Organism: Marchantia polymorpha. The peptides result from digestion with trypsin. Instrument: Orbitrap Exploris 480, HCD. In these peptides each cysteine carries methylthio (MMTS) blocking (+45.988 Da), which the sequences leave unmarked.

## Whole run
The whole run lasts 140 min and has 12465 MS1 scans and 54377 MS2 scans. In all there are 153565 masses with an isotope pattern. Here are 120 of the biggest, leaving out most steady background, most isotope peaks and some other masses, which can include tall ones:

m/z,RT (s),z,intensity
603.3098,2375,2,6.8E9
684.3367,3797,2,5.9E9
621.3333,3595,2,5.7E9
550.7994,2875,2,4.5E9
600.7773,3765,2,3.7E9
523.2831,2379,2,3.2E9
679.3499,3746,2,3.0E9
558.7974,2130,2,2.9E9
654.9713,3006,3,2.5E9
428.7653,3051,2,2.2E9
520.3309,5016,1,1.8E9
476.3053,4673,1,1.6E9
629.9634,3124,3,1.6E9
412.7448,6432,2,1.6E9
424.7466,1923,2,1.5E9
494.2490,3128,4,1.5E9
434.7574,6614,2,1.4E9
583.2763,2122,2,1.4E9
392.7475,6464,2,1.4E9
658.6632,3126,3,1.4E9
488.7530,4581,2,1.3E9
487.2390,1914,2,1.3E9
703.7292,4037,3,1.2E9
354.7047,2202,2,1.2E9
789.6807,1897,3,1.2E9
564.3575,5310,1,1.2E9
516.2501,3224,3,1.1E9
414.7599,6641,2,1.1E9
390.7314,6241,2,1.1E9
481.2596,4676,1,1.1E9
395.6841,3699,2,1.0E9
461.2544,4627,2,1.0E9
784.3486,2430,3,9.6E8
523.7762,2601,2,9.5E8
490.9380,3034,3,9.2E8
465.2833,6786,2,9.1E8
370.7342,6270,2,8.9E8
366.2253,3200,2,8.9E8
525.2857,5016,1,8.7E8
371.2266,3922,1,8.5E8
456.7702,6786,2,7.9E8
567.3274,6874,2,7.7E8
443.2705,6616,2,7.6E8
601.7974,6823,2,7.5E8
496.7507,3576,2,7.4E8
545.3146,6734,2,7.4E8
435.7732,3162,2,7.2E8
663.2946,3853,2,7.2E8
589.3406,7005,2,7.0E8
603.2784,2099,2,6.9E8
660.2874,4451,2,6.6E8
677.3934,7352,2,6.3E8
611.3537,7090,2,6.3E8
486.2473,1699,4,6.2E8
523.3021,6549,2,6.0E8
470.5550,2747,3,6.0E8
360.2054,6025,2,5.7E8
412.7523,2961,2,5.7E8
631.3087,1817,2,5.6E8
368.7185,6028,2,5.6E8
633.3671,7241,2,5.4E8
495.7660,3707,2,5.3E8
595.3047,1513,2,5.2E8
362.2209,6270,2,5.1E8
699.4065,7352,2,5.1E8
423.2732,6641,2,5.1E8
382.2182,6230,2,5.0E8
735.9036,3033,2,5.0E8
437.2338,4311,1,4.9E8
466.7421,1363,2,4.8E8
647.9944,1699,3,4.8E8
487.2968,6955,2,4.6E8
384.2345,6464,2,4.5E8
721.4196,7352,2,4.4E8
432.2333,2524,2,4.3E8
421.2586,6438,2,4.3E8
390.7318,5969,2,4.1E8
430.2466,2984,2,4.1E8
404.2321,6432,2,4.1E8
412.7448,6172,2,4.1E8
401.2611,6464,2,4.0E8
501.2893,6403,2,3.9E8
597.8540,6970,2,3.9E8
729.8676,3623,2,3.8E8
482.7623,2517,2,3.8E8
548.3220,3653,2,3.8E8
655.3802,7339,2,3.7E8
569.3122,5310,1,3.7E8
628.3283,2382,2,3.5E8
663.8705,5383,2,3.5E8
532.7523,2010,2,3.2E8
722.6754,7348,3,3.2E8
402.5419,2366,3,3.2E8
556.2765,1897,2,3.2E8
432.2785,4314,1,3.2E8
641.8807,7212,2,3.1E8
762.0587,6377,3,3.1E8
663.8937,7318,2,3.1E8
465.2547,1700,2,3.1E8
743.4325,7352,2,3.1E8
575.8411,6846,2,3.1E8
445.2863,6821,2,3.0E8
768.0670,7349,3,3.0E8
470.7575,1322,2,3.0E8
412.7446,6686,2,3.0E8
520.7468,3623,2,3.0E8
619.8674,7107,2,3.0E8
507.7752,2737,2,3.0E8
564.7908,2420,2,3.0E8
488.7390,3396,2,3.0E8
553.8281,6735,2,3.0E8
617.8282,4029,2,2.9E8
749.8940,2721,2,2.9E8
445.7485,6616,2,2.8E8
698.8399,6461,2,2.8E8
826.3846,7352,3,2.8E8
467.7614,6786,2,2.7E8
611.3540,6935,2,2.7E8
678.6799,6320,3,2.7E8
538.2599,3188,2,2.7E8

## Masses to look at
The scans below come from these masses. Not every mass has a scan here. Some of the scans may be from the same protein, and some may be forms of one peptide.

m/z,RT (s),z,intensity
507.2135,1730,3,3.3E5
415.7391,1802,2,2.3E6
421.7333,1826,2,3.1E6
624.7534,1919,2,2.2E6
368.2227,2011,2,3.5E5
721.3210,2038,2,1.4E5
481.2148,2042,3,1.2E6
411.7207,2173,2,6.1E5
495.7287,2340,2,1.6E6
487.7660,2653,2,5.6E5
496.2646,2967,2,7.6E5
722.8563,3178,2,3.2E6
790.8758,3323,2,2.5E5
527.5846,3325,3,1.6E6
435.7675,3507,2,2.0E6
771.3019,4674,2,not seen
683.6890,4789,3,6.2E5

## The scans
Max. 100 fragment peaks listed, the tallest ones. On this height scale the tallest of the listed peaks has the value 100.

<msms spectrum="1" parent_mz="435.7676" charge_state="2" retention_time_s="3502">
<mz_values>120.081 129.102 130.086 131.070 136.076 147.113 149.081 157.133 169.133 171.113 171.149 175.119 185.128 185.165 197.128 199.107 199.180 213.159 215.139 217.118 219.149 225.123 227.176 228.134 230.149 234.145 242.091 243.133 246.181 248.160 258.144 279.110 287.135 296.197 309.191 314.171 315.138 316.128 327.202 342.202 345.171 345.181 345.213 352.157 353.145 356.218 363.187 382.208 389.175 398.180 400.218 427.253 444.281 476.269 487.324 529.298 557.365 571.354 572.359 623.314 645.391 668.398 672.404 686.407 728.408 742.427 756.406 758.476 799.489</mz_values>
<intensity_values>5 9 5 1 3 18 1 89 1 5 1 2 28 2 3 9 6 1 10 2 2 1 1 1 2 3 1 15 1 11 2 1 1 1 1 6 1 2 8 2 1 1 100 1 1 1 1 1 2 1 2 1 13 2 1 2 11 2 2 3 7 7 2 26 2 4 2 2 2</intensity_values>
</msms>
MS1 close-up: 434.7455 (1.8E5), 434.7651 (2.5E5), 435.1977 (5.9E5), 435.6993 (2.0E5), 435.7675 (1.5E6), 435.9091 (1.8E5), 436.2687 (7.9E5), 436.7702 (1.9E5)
Ions assigned: 147.113 is y1+, 248.160 is y2+, 345.213 is y3+, 444.281 is y4+, 557.365 is y5+, 686.407 is y6+, 799.489 is y7+, 185.128 is b2+, 314.171 is b3+, 427.253 is b4+, 129.102 is y1-H2O+, 130.086 is y1-NH3+, 230.149 is y2-H2O+, 327.202 is y3-H2O+, 668.398 is y6-H2O+, 157.133 is a2+, 169.133 is internal VP-CO, 171.113 is internal PT-CO, 185.165 is internal LV-CO, 197.128 is internal VP, 199.107 is internal PT, 213.159 is internal LV, 215.139 is internal LE-CO, 225.123 is internal LE-H2O, 243.133 is internal LE, 342.202 is internal ELV, 356.218 is internal LEL
Assignment: ALELVPTK (prob. 99%)
Protein: Fructose-1,6-bisphosphatase, cytosolic (AXG93_4491s1030, A0A176WS00)

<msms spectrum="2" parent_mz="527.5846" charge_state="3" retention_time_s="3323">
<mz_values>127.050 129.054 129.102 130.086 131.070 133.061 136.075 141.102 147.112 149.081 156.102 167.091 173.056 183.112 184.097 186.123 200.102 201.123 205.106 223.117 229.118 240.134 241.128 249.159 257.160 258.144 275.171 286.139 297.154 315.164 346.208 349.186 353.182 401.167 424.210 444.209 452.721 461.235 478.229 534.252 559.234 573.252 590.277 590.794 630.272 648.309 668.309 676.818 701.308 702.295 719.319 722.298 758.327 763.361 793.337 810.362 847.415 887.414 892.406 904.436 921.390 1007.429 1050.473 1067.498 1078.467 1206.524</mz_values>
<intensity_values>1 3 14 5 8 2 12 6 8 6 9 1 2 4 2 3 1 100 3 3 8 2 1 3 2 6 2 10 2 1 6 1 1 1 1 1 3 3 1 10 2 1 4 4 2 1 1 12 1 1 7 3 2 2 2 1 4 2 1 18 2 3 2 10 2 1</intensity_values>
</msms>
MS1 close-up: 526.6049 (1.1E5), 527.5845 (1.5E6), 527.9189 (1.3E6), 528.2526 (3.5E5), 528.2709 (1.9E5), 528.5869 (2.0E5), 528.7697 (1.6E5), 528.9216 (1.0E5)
Ions assigned: 147.112 is y1+, 275.171 is y2+, 346.208 is y3+, 461.235 is y4+, 590.277 is y5+, 719.319 is y6+, 847.415 is y7+, 424.210 is y7++, 904.436 is y8+, 452.721 is y8++, 1067.498 is y9+, 534.252 is y9++, 590.794 is y10++, 648.309 is y11++, 676.818 is y12++, 229.118 is b2+, 286.139 is b3+, 401.167 is b4+, 129.102 is y1-H2O+, 130.086 is y1-NH3+, 257.160 is y2-H2O+, 444.209 is y4-NH3+, 573.252 is y5-NH3+, 701.308 is y6-H2O+, 702.295 is y6-NH3+, 887.414 is y8-NH3+, 1050.473 is y9-NH3+, 668.309 is y12-NH3++, 201.123 is a2+, 258.144 is a3+, 173.056 is internal GD, 186.123 is internal GK, 200.102 is internal AQ, 297.154 is internal GKE-H2O, 315.164 is internal GKE, 349.186 is internal YGK, 478.229 is internal YGKE, 136.075 is imm Y
Assignment: DIGDIYGKEEDAQK (prob. 99%)
Protein: Uncharacterized protein (AXG93_3128s1170, A0A176WE52)

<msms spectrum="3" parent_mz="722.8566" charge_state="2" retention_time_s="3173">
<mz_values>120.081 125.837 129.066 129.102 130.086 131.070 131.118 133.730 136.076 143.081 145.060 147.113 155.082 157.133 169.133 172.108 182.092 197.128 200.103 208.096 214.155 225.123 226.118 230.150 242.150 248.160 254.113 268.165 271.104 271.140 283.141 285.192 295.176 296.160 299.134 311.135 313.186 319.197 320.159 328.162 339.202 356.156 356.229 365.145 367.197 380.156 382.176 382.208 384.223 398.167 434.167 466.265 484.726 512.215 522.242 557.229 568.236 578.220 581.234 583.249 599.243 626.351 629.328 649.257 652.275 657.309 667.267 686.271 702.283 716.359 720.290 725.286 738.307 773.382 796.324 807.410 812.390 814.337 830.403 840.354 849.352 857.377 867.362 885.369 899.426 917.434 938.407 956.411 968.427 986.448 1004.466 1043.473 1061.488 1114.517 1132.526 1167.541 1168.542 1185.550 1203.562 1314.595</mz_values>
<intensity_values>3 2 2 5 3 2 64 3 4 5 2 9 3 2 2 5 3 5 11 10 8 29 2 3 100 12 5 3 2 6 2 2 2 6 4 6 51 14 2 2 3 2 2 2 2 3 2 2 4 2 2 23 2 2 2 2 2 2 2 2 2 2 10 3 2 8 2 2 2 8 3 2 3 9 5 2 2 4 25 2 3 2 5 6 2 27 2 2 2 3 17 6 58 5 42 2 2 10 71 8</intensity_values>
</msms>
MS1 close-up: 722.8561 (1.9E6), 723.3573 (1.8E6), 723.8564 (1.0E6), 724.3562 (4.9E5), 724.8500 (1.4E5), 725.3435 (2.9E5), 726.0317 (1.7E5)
Ions assigned: 147.113 is y1+, 248.160 is y2+, 319.197 is y3+, 466.265 is y4+, 629.328 is y5+, 716.359 is y6+, 773.382 is y7+, 830.403 is y8+, 917.434 is y9+, 1004.466 is y10+, 1061.488 is y11+, 1132.526 is y12+, 1203.562 is y13+, 242.150 is b2+, 313.186 is b3+, 384.223 is b4+, 129.102 is y1-H2O+, 130.086 is y1-NH3+, 230.150 is y2-H2O+, 812.390 is y8-H2O+, 899.426 is y9-H2O+, 986.448 is y10-H2O+, 1043.473 is y11-H2O+, 522.242 is y11-H2O++, 1114.517 is y12-H2O+, 1185.550 is y13-H2O+, 1314.595 is y14-NH3+, 657.309 is y14-H2O++, 225.123 is b2-NH3+, 295.176 is b3-H2O+, 296.160 is b3-NH3+, 367.197 is b4-NH3+, 214.155 is a2+, 285.192 is a3+, 356.229 is a4+, 129.066 is internal AG, 143.081 is internal AA, 145.060 is internal GS, 172.108 is internal QA-CO, 200.103 is internal QA, 271.140 is internal QAA, 320.159 is internal FAT, 328.162 is internal QAAG, 365.145 is internal GGSY, 382.176 is internal YFA, 398.167 is internal SYF, 120.081 is imm F, 136.076 is imm Y
Assignment: LQAAGSSGGSYFATK (prob. 99%)
Protein: ENTH domain-containing protein (Mp_6g02740, A0AAF6BMV9)

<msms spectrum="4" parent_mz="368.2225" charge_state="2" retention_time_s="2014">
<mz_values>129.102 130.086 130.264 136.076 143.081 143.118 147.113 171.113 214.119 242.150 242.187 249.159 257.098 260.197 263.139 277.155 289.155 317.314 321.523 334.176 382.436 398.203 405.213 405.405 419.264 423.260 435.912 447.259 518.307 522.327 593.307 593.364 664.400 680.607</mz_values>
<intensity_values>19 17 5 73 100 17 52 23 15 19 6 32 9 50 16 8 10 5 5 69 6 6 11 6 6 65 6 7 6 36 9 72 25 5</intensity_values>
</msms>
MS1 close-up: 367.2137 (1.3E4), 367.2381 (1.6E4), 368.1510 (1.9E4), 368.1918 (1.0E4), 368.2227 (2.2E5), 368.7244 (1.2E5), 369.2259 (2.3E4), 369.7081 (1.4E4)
Ions assigned: 147.113 is y1+, 260.197 is y2+, 423.260 is y3+, 522.327 is y4+, 593.364 is y5+, 664.400 is y6+, 143.081 is b2+, 214.119 is b3+, 129.102 is y1-H2O+, 130.086 is y1-NH3+, 242.187 is y2-H2O+, 143.118 is internal AV-CO, 171.113 is internal AV, 242.150 is internal AAV, 249.159 is internal YI-CO, 263.139 is internal VY, 277.155 is internal YI, 334.176 is internal AVY, 405.213 is internal AAVY, 447.259 is internal AVYI, 136.076 is imm Y
Assignment: AAAVYIK (prob. 99%)
Protein: Uncharacterized protein (AXG93_3128s1170, A0A176WE52)

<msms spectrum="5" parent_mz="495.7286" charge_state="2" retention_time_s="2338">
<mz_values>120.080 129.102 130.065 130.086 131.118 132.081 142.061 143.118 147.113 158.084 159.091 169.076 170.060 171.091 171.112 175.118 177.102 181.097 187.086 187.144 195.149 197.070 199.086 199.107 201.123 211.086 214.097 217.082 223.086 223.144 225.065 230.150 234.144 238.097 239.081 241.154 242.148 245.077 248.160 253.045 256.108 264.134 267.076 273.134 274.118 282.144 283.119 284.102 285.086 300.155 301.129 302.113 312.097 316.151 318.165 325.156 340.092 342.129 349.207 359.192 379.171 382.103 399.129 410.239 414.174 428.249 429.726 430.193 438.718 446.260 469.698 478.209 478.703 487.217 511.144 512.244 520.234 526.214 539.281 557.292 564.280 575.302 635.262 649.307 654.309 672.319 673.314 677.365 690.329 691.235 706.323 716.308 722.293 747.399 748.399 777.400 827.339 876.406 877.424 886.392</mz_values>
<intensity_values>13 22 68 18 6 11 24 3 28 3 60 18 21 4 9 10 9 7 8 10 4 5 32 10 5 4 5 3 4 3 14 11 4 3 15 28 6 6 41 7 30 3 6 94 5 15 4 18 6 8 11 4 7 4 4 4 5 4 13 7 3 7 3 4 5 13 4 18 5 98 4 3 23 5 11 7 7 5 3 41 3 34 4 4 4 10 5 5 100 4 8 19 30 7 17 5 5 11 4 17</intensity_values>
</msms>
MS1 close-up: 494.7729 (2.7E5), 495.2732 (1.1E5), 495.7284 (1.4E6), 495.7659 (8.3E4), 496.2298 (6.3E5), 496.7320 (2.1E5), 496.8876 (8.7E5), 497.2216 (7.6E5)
Ions assigned: 147.113 is y1+, 248.160 is y2+, 349.207 is y3+, 446.260 is y4+, 575.302 is y5+, 690.329 is y6+, 876.406 is y7+, 301.129 is b2+, 129.102 is y1-H2O+, 130.086 is y1-NH3+, 230.150 is y2-H2O+, 428.249 is y4-H2O+, 557.292 is y5-H2O+, 672.319 is y6-H2O+, 430.193 is y7-NH3++, 283.119 is b2-H2O+, 284.102 is b2-NH3+, 399.129 is b3-NH3+, 273.134 is a2+, 487.217 is precursor-NH3++, 171.112 is internal PT-CO, 181.097 is internal PT-H2O, 199.107 is internal PT, 217.082 is internal DE-CO, 245.077 is internal DE, 274.118 is internal WD-CO, 282.144 is internal PTT-H2O, 300.155 is internal PTT, 302.113 is internal WD, 342.129 is internal DEP, 159.091 is imm W
Assignment: NWDEPTTK (prob. 99%)
Protein: Fructose-1,6-bisphosphatase, cytosolic (AXG93_4491s1030, A0A176WS00)

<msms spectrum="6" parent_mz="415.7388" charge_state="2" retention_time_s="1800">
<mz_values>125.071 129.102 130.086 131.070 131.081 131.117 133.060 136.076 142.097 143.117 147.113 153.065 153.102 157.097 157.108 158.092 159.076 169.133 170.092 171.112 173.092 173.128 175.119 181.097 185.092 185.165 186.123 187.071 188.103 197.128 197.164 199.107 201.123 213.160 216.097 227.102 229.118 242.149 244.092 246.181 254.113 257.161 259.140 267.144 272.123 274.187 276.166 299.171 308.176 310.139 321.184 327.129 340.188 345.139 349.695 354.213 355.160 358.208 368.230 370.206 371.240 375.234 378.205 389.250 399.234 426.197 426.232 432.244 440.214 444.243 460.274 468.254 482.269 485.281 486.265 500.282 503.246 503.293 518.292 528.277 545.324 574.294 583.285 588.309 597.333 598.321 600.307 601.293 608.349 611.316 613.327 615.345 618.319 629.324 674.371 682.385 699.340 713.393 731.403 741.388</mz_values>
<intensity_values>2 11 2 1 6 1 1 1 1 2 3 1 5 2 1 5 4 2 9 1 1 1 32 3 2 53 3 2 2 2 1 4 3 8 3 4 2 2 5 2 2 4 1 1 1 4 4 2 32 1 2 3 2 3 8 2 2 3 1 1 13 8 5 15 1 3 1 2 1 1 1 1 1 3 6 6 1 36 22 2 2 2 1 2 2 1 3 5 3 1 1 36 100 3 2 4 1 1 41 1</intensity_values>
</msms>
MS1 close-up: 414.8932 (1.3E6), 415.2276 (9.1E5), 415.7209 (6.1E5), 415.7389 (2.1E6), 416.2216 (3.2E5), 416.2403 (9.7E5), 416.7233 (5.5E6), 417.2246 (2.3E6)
Ions assigned: 175.119 is y1+, 274.187 is y2+, 375.234 is y3+, 503.293 is y4+, 618.319 is y5+, 731.403 is y6+, 213.160 is b2+, 157.108 is y1-H2O+, 158.092 is y1-NH3+, 257.161 is y2-NH3+, 358.208 is y3-NH3+, 485.281 is y4-H2O+, 486.265 is y4-NH3+, 600.307 is y5-H2O+, 601.293 is y5-NH3+, 713.393 is y6-H2O+, 185.165 is a2+, 173.128 is internal TV-CO, 201.123 is internal TV, 216.097 is internal DQ-CO, 229.118 is internal LD, 244.092 is internal DQ, 327.129 is internal DQT-H2O, 345.139 is internal DQT
Assignment: VLDQTVR (prob. 99%)
Protein: ENTH domain-containing protein (Mp_6g02740, A0AAF6BMV9)

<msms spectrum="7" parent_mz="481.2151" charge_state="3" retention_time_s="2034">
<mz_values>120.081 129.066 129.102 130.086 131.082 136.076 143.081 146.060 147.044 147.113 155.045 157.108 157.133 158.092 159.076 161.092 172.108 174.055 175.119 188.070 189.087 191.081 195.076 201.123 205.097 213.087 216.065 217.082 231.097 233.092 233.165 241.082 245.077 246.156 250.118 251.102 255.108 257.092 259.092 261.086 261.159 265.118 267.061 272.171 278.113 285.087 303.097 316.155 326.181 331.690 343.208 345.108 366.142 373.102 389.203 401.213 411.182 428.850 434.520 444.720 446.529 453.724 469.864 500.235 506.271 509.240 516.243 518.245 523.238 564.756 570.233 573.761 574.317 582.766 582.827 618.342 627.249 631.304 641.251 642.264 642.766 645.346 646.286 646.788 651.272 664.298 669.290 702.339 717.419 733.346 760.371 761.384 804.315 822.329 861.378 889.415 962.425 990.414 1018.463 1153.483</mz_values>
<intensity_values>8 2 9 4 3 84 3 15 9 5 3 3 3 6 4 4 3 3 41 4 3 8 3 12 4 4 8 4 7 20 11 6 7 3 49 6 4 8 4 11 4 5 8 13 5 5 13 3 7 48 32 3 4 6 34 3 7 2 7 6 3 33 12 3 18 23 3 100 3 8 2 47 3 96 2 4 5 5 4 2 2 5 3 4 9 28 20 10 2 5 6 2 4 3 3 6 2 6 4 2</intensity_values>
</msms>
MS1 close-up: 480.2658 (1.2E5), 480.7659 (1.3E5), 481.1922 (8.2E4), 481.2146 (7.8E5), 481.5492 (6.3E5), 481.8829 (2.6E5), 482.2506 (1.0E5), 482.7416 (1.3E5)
Ions assigned: 175.119 is y1+, 246.156 is y2+, 343.208 is y3+, 172.108 is y3++, 506.271 is y4+, 331.690 is y5++, 389.203 is y6++, 453.724 is y7++, 518.245 is y8++, 582.766 is y9++, 664.298 is y10++, 278.113 is b2+, 157.108 is y1-H2O+, 158.092 is y1-NH3+, 326.181 is y3-NH3+, 645.346 is y5-NH3+, 760.371 is y6-NH3+, 889.415 is y7-NH3+, 444.720 is y7-H2O++, 1018.463 is y8-NH3+, 509.240 is y8-H2O++, 573.761 is y9-H2O++, 261.086 is b2-NH3+, 250.118 is a2+, 217.082 is internal ED-CO, 231.097 is internal EE-CO, 241.082 is internal EE-H2O, 245.077 is internal ED, 259.092 is internal EE, 136.076 is imm Y
Assignment: NYEEEDRYPAR (prob. 99%)
Protein: ENTH domain-containing protein (Mp_6g02740, A0AAF6BMV9)

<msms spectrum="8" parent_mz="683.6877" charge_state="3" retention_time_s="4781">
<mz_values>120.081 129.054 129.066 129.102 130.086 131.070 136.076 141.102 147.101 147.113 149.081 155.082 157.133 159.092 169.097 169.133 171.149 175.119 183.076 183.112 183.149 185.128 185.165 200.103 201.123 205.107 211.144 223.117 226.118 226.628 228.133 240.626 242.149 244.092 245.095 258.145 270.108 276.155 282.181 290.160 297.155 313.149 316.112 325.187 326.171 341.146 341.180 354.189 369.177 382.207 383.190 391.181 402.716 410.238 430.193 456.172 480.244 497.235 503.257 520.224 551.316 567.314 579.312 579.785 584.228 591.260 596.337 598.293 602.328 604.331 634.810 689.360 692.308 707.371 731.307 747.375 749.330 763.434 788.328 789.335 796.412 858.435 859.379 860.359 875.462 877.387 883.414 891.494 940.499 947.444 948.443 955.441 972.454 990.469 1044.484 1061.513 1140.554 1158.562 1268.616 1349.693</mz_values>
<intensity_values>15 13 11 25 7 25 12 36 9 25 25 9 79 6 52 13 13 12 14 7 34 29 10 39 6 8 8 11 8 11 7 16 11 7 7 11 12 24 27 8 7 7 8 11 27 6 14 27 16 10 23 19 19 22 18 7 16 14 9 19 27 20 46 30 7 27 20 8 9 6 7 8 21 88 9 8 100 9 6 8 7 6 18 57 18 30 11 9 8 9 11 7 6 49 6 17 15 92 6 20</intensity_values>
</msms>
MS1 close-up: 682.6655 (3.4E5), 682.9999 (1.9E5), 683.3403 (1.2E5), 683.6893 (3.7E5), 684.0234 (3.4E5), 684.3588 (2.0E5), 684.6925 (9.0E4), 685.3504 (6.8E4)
Ions assigned: 147.113 is y1+, 276.155 is y2+, 391.181 is y3+, 520.224 is y4+, 591.260 is y5+, 692.308 is y6+, 749.330 is y7+, 877.387 is y8+, 990.469 is y9+, 1061.513 is y10+, 1158.562 is y11+, 579.785 is y11++, 185.128 is b2+, 282.181 is b3+, 567.314 is b6+, 763.434 is b8+, 891.494 is b9+, 129.102 is y1-H2O+, 130.086 is y1-NH3+, 258.145 is y2-H2O+, 859.379 is y8-H2O+, 860.359 is y8-NH3+, 430.193 is y8-H2O++, 972.454 is y9-H2O+, 1044.484 is y10-NH3+, 1140.554 is y11-H2O+, 1268.616 is y12-H2O+, 634.810 is y12-H2O++, 157.133 is a2+, 141.102 is internal PA-CO, 155.082 is internal GP, 169.097 is internal PA, 183.149 is internal LP-CO, 211.144 is internal LP, 226.118 is internal QP, 228.133 is internal VQ, 242.149 is internal LQ, 270.108 is internal DGP, 297.155 is internal QPA, 316.112 is internal AED, 325.187 is internal PVQ, 326.171 is internal PID, 369.177 is internal DGPV, 382.207 is internal GPVQ, 383.190 is internal PIDG, 410.238 is internal QPAL, 480.244 is internal PIDGP, 579.312 is internal PIDGPV
Assignment: ALPIDGPVQPALQGTAEDEK (prob. 99%)
Protein: Exocyst complex component Sec3 PIP2-binding N-terminal domain-containing protein (AXG93_1409s1160, A0A176WIH2)

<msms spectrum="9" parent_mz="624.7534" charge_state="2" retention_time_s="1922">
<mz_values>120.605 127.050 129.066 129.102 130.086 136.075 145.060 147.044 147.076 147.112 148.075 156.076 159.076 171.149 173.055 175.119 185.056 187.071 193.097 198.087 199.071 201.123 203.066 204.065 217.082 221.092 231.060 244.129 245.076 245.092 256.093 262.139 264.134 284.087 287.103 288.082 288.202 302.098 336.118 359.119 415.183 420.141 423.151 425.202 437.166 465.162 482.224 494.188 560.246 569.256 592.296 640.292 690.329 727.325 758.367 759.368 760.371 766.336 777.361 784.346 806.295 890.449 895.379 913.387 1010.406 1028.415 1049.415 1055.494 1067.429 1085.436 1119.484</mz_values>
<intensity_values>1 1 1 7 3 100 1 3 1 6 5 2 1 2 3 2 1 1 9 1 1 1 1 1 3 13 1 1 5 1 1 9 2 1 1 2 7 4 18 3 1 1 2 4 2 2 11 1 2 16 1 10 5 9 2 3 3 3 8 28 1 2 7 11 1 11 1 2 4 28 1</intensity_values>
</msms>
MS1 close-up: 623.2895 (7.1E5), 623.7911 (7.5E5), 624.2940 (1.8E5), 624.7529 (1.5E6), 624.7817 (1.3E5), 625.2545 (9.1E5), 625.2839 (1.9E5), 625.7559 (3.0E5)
Ions assigned: 147.112 is y1+, 262.139 is y2+, 425.202 is y3+, 482.224 is y4+, 569.256 is y5+, 640.292 is y6+, 727.325 is y7+, 784.346 is y8+, 913.387 is y9+, 1028.415 is y10+, 1085.436 is y11+, 221.092 is b2+, 336.118 is b3+, 465.162 is b4+, 129.102 is y1-H2O+, 130.086 is y1-NH3+, 244.129 is y2-H2O+, 766.336 is y8-H2O+, 895.379 is y9-H2O+, 1010.406 is y10-H2O+, 1067.429 is y11-H2O+, 806.295 is b9-H2O+, 193.097 is a2+, 437.166 is a4+, 127.050 is internal GS-H2O, 145.060 is internal GS, 159.076 is internal SA, 173.055 is internal GD, 187.071 is internal EG, 217.082 is internal DE-CO, 245.076 is internal DE, 284.087 is internal GDE-H2O, 302.098 is internal GDE, 359.119 is internal GDEG, 423.151 is internal SGYD, 136.075 is imm Y
Assignment: YGDEGSASGYDK (prob. 99%)
Protein: ENTH domain-containing protein (Mp_6g02740, A0AAF6BMV9)

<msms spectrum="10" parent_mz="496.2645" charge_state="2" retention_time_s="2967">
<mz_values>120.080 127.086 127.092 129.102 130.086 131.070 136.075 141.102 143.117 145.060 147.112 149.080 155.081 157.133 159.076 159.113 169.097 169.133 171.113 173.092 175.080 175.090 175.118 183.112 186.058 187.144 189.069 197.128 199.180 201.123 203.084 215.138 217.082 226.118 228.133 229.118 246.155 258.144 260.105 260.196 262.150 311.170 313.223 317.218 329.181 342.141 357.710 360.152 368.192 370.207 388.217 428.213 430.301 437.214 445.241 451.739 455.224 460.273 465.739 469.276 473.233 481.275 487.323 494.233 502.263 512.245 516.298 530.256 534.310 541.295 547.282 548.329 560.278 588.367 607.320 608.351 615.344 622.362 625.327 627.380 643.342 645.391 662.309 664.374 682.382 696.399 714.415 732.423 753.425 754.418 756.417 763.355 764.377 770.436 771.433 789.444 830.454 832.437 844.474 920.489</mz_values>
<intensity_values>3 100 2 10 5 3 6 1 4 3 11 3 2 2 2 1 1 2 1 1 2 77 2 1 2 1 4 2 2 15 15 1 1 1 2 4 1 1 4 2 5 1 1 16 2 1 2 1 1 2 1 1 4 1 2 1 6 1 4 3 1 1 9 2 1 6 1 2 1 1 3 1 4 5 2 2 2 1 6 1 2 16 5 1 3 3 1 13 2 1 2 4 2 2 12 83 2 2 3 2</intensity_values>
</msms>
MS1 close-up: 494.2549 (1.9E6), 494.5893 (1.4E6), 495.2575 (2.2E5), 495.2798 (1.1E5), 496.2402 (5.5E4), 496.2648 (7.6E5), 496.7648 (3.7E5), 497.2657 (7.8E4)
Ions assigned: 147.112 is y1+, 260.196 is y2+, 317.218 is y3+, 430.301 is y4+, 487.323 is y5+, 588.367 is y6+, 645.391 is y7+, 732.423 is y8+, 789.444 is y9+, 920.489 is y10+, 203.084 is b2+, 260.105 is b3+, 129.102 is y1-H2O+, 130.086 is y1-NH3+, 627.380 is y7-H2O+, 714.415 is y8-H2O+, 357.710 is y8-H2O++, 771.433 is y9-H2O+, 451.739 is y10-H2O++, 175.090 is a2+, 143.117 is internal GL-CO, 145.060 is internal GS, 159.076 is internal GT, 171.113 is internal GL, 189.069 is internal MG, 228.133 is internal GLG, 329.181 is internal GTGL
Assignment: AMGSGTGLGLK (prob. 99%)
Protein: ENTH domain-containing protein (Mp_6g02740, A0AAF6BMV9)

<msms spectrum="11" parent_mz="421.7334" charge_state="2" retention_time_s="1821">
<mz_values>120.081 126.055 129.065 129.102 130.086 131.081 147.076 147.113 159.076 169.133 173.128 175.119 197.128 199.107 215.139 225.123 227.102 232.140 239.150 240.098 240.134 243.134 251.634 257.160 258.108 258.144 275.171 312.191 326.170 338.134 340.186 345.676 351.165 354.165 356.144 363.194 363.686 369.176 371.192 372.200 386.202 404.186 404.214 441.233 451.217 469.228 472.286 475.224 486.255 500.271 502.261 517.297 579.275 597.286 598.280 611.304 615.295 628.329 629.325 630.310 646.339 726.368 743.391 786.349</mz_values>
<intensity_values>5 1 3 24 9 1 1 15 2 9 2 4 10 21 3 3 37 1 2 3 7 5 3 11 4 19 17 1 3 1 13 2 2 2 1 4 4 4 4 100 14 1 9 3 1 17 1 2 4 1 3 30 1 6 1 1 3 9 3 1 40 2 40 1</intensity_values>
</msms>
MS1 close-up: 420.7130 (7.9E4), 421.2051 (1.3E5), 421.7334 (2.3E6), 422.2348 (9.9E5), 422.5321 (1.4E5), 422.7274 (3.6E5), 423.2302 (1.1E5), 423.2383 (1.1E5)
Ions assigned: 147.113 is y1+, 275.171 is y2+, 404.214 is y3+, 517.297 is y4+, 646.339 is y5+, 743.391 is y6+, 372.200 is y6++, 197.128 is b2+, 326.170 is b3+, 129.102 is y1-H2O+, 130.086 is y1-NH3+, 257.160 is y2-H2O+, 258.144 is y2-NH3+, 386.202 is y3-H2O+, 500.271 is y4-NH3+, 628.329 is y5-H2O+, 726.368 is y6-NH3+, 363.194 is y6-H2O++, 363.686 is y6-NH3++, 169.133 is a2+, 199.107 is internal PE-CO, 215.139 is internal EI-CO, 225.123 is internal EI-H2O, 227.102 is internal PE, 240.098 is internal EQ-H2O, 243.134 is internal EI, 258.108 is internal EQ, 340.186 is internal PEI, 371.192 is internal IEQ, 469.228 is internal PEIE, 597.286 is internal PEIEQ
Assignment: VPEIEQK (prob. 99%)
Protein: ENTH domain-containing protein (Mp_6g02740, A0AAF6BMV9)

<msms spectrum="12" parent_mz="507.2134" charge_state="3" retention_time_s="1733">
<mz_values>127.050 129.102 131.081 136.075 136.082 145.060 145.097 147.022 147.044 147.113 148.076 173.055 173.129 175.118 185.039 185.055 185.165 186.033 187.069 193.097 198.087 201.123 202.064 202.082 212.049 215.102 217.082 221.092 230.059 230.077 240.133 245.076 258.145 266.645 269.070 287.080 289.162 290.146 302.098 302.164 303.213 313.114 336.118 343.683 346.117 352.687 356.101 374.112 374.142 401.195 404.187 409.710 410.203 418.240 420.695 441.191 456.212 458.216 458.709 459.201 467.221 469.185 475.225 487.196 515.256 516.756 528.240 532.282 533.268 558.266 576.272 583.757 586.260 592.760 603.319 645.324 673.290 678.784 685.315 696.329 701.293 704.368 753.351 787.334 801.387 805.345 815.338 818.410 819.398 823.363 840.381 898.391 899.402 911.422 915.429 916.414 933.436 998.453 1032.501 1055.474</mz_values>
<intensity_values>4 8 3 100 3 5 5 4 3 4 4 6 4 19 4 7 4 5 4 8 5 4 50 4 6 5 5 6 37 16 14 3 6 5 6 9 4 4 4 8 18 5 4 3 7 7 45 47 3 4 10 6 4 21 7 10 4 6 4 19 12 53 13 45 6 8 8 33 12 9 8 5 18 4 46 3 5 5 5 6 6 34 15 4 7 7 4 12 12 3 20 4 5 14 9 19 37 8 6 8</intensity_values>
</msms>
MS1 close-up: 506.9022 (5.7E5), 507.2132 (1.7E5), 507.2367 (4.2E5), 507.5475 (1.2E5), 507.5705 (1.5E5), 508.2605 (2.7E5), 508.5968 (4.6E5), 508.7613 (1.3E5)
Against scan 9, this peptide measures about 271.13 Da heavier. Recurring here: that scan's b2+ and b3+. Moved by the same mass: scan 9's y1+ to 418.240 (y3+ here), y2+ to 533.268 (y4+ here), y3+ to 696.329 (y5+ here), y4+ to 753.351 (y6+ here), y5+ to 840.381 (y7+ here).
Ions assigned: 175.118 is y1+, 290.146 is y2+, 418.240 is y3+, 533.268 is y4+, 696.329 is y5+, 753.351 is y6+, 840.381 is y7+, 420.695 is y7++, 911.422 is y8+, 456.212 is y8++, 998.453 is y9+, 1055.474 is y10+, 528.240 is y10++, 592.760 is y11++, 678.784 is y13++, 221.092 is b2+, 336.118 is b3+, 515.256 is y4-H2O+, 823.363 is y7-NH3+, 583.757 is y11-H2O++, 193.097 is a2+, 302.098 is internal GDE, 136.075 is imm Y
Assignment: YGDEGSASGYDKDR (prob. 99%)
Protein: ENTH domain-containing protein (Mp_6g02740, A0AAF6BMV9)

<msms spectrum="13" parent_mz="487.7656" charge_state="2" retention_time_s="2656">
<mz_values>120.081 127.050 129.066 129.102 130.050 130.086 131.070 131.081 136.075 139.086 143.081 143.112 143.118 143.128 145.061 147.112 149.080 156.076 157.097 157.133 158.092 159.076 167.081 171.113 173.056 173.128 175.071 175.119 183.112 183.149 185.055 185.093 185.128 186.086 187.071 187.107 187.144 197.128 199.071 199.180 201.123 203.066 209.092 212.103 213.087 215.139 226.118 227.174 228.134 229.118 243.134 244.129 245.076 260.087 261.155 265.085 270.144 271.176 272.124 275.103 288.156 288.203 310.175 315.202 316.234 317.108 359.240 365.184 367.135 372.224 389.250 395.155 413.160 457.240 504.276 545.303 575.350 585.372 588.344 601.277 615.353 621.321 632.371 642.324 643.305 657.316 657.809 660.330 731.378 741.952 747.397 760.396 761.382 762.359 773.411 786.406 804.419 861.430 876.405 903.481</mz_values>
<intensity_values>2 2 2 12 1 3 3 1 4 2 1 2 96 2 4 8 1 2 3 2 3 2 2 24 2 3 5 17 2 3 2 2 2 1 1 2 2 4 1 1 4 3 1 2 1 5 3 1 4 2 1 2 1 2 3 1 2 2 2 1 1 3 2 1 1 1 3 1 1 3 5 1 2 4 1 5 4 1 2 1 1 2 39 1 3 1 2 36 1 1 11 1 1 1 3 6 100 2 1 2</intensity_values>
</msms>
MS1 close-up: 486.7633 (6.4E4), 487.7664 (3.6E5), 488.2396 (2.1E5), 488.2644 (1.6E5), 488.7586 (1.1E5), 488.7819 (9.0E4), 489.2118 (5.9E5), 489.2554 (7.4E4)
Ions assigned: 175.119 is y1+, 288.203 is y2+, 389.250 is y3+, 575.350 is y5+, 632.371 is y6+, 747.397 is y7+, 804.419 is y8+, 903.481 is y9+, 171.113 is b2+, 228.134 is b3+, 158.092 is y1-NH3+, 271.176 is y2-NH3+, 372.224 is y3-NH3+, 786.406 is y8-H2O+, 143.118 is a2+, 127.050 is internal GS-H2O, 129.102 is internal VG-CO, 145.061 is internal GS, 157.097 is internal VG, 173.056 is internal GD, 173.128 is internal VT-CO, 183.112 is internal VT-H2O, 187.107 is internal SV, 187.144 is internal TL-CO, 197.128 is internal TL-H2O, 201.123 is internal VT, 215.139 is internal TL, 226.118 is internal GSV-H2O, 244.129 is internal GSV, 260.087 is internal DGS, 270.144 is internal SVT-H2O, 272.124 is internal VGD, 288.156 is internal SVT, 317.108 is internal GDGS
Assignment: AVGDGSVTLR (prob. 99%)
Protein: Uncharacterized protein (AXG93_402s1150, A0A176WEC0)

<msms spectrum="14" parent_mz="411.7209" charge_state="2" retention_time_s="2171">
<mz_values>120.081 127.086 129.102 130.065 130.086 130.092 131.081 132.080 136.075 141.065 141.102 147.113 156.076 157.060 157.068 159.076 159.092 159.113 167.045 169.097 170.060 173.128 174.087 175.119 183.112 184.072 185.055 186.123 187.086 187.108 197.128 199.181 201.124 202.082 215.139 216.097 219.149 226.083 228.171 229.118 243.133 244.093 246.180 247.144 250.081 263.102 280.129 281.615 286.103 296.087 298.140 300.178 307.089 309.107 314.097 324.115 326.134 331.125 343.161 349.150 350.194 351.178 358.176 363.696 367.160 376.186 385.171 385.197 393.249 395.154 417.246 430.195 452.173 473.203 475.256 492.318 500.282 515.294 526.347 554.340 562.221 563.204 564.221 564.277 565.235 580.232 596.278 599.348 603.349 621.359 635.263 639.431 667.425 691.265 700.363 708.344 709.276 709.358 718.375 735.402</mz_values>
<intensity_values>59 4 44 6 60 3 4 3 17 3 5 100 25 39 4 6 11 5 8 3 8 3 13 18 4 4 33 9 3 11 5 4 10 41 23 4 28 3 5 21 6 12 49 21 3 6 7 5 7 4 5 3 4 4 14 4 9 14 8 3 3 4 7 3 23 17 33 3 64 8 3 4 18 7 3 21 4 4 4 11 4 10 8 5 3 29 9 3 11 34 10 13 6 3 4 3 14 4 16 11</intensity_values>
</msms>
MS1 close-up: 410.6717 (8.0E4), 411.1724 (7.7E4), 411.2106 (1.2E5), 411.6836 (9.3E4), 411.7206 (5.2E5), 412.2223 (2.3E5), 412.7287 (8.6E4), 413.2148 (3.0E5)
Ions assigned: 147.113 is y1+, 246.180 is y2+, 393.249 is y3+, 492.318 is y4+, 621.359 is y5+, 735.402 is y6+, 202.082 is b2+, 331.125 is b3+, 430.195 is b4+, 129.102 is y1-H2O+, 130.086 is y1-NH3+, 228.171 is y2-H2O+, 603.349 is y5-H2O+, 718.375 is y6-NH3+, 184.072 is b2-H2O+, 185.055 is b2-NH3+, 314.097 is b3-NH3+, 174.087 is a2+, 201.124 is internal EV-CO, 216.097 is internal NE-CO, 219.149 is internal VF-CO, 226.083 is internal NE-H2O, 229.118 is internal EV, 244.093 is internal NE, 247.144 is internal VF, 343.161 is internal NEV, 358.176 is internal EVF-H2O, 376.186 is internal EVF, 475.256 is internal EVFV, 120.081 is imm F
Assignment: SNEVFVK (prob. 99%)
Protein: Fructose-1,6-bisphosphatase, cytosolic (AXG93_4491s1030, A0A176WS00)

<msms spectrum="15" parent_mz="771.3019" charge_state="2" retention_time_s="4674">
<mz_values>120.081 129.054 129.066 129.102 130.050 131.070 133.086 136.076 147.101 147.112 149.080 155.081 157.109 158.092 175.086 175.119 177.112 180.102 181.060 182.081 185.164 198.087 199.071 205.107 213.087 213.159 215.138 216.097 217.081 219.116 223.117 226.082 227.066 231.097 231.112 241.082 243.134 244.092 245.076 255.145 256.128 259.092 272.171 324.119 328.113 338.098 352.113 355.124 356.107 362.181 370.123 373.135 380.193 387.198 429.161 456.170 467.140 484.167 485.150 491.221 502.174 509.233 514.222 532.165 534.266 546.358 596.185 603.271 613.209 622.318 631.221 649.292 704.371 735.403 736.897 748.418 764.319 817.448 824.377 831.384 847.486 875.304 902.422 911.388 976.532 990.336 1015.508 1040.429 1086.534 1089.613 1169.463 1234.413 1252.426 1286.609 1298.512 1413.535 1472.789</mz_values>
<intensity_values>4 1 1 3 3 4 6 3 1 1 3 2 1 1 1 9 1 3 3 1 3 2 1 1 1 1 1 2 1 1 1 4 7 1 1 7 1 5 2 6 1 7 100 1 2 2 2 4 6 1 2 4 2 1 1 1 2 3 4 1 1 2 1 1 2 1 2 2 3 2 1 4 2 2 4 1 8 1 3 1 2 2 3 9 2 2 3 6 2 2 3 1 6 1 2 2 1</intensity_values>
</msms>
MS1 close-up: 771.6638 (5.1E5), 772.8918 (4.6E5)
Ions assigned: 175.119 is y1+, 272.171 is y2+, 387.198 is y3+, 534.266 is y4+, 649.292 is y5+, 764.319 is y6+, 911.388 is y7+, 1040.429 is y8+, 1169.463 is y9+, 1298.512 is y10+, 1413.535 is y11+, 244.092 is b2+, 373.135 is b3+, 502.174 is b4+, 631.221 is b5+, 157.109 is y1-H2O+, 158.092 is y1-NH3+, 255.145 is y2-NH3+, 226.082 is b2-H2O+, 227.066 is b2-NH3+, 355.124 is b3-H2O+, 356.107 is b3-NH3+, 484.167 is b4-H2O+, 485.150 is b4-NH3+, 613.209 is b5-H2O+, 875.304 is b7-H2O+, 990.336 is b8-H2O+, 1252.426 is b10-H2O+, 216.097 is a2+, 213.087 is internal DP, 217.081 is internal DE-CO, 231.097 is internal EE-CO, 241.082 is internal EE-H2O, 245.076 is internal DE, 259.092 is internal EE, 120.081 is imm F
Assignment: QDEEEFDDFDPR (prob. 99%)
Protein: ENTH domain-containing protein (Mp_6g02740, A0AAF6BMV9)

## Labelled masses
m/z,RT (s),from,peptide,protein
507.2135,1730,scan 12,YGDEGSASGYDKDR,ENTH domain-containing protein (A0AAF6BMV9)
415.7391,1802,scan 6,VLDQTVR,ENTH domain-containing protein (A0AAF6BMV9)
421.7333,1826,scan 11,VPEIEQK,ENTH domain-containing protein (A0AAF6BMV9)
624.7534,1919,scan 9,YGDEGSASGYDK,ENTH domain-containing protein (A0AAF6BMV9)
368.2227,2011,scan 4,AAAVYIK,Uncharacterized protein (A0A176WE52)
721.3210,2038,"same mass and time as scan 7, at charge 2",NYEEEDRYPAR,ENTH domain-containing protein (A0AAF6BMV9)
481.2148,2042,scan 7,NYEEEDRYPAR,ENTH domain-containing protein (A0AAF6BMV9)
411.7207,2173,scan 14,SNEVFVK,"Fructose-1,6-bisphosphatase, cytosolic (A0A176WS00)"
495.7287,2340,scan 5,NWDEPTTK,"Fructose-1,6-bisphosphatase, cytosolic (A0A176WS00)"
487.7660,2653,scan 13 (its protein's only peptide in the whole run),AVGDGSVTLR,Uncharacterized protein (A0A176WEC0) (rests on one peptide)
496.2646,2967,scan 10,AMGSGTGLGLK,ENTH domain-containing protein (A0AAF6BMV9)
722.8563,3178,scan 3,LQAAGSSGGSYFATK,ENTH domain-containing protein (A0AAF6BMV9)
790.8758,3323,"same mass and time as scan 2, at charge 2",DIGDIYGKEEDAQK,Uncharacterized protein (A0A176WE52)
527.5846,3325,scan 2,DIGDIYGKEEDAQK,Uncharacterized protein (A0A176WE52)
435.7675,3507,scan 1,ALELVPTK,"Fructose-1,6-bisphosphatase, cytosolic (A0A176WS00)"
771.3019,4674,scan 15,QDEEEFDDFDPR,ENTH domain-containing protein (A0AAF6BMV9)
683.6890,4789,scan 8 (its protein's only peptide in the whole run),ALPIDGPVQPALQGTAEDEK,Exocyst complex component Sec3 PIP2-binding N-terminal domain-containing protein (A0A176WIH2) (rests on one peptide)

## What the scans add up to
- Scans 1, 5 and 14: 3 peptides of Fructose-1,6-bisphosphatase, cytosolic (AXG93_4491s1030, A0A176WS00). These scans cover residues 80-86, 221-228 and 305-312 of its 338 residues.
- Scans 2 and 4: 2 peptides of Uncharacterized protein (AXG93_3128s1170, A0A176WE52). These scans cover residues 52-58 and 183-196 of its 339 residues.
- Scans 3, 6, 7, 9, 10, 11, 12 and 15: 8 peptides of ENTH domain-containing protein (Mp_6g02740, A0AAF6BMV9). These scans cover residues 6-12, 25-31, 267-280, 283-293, 349-375 and 711-721 of its 863 residues.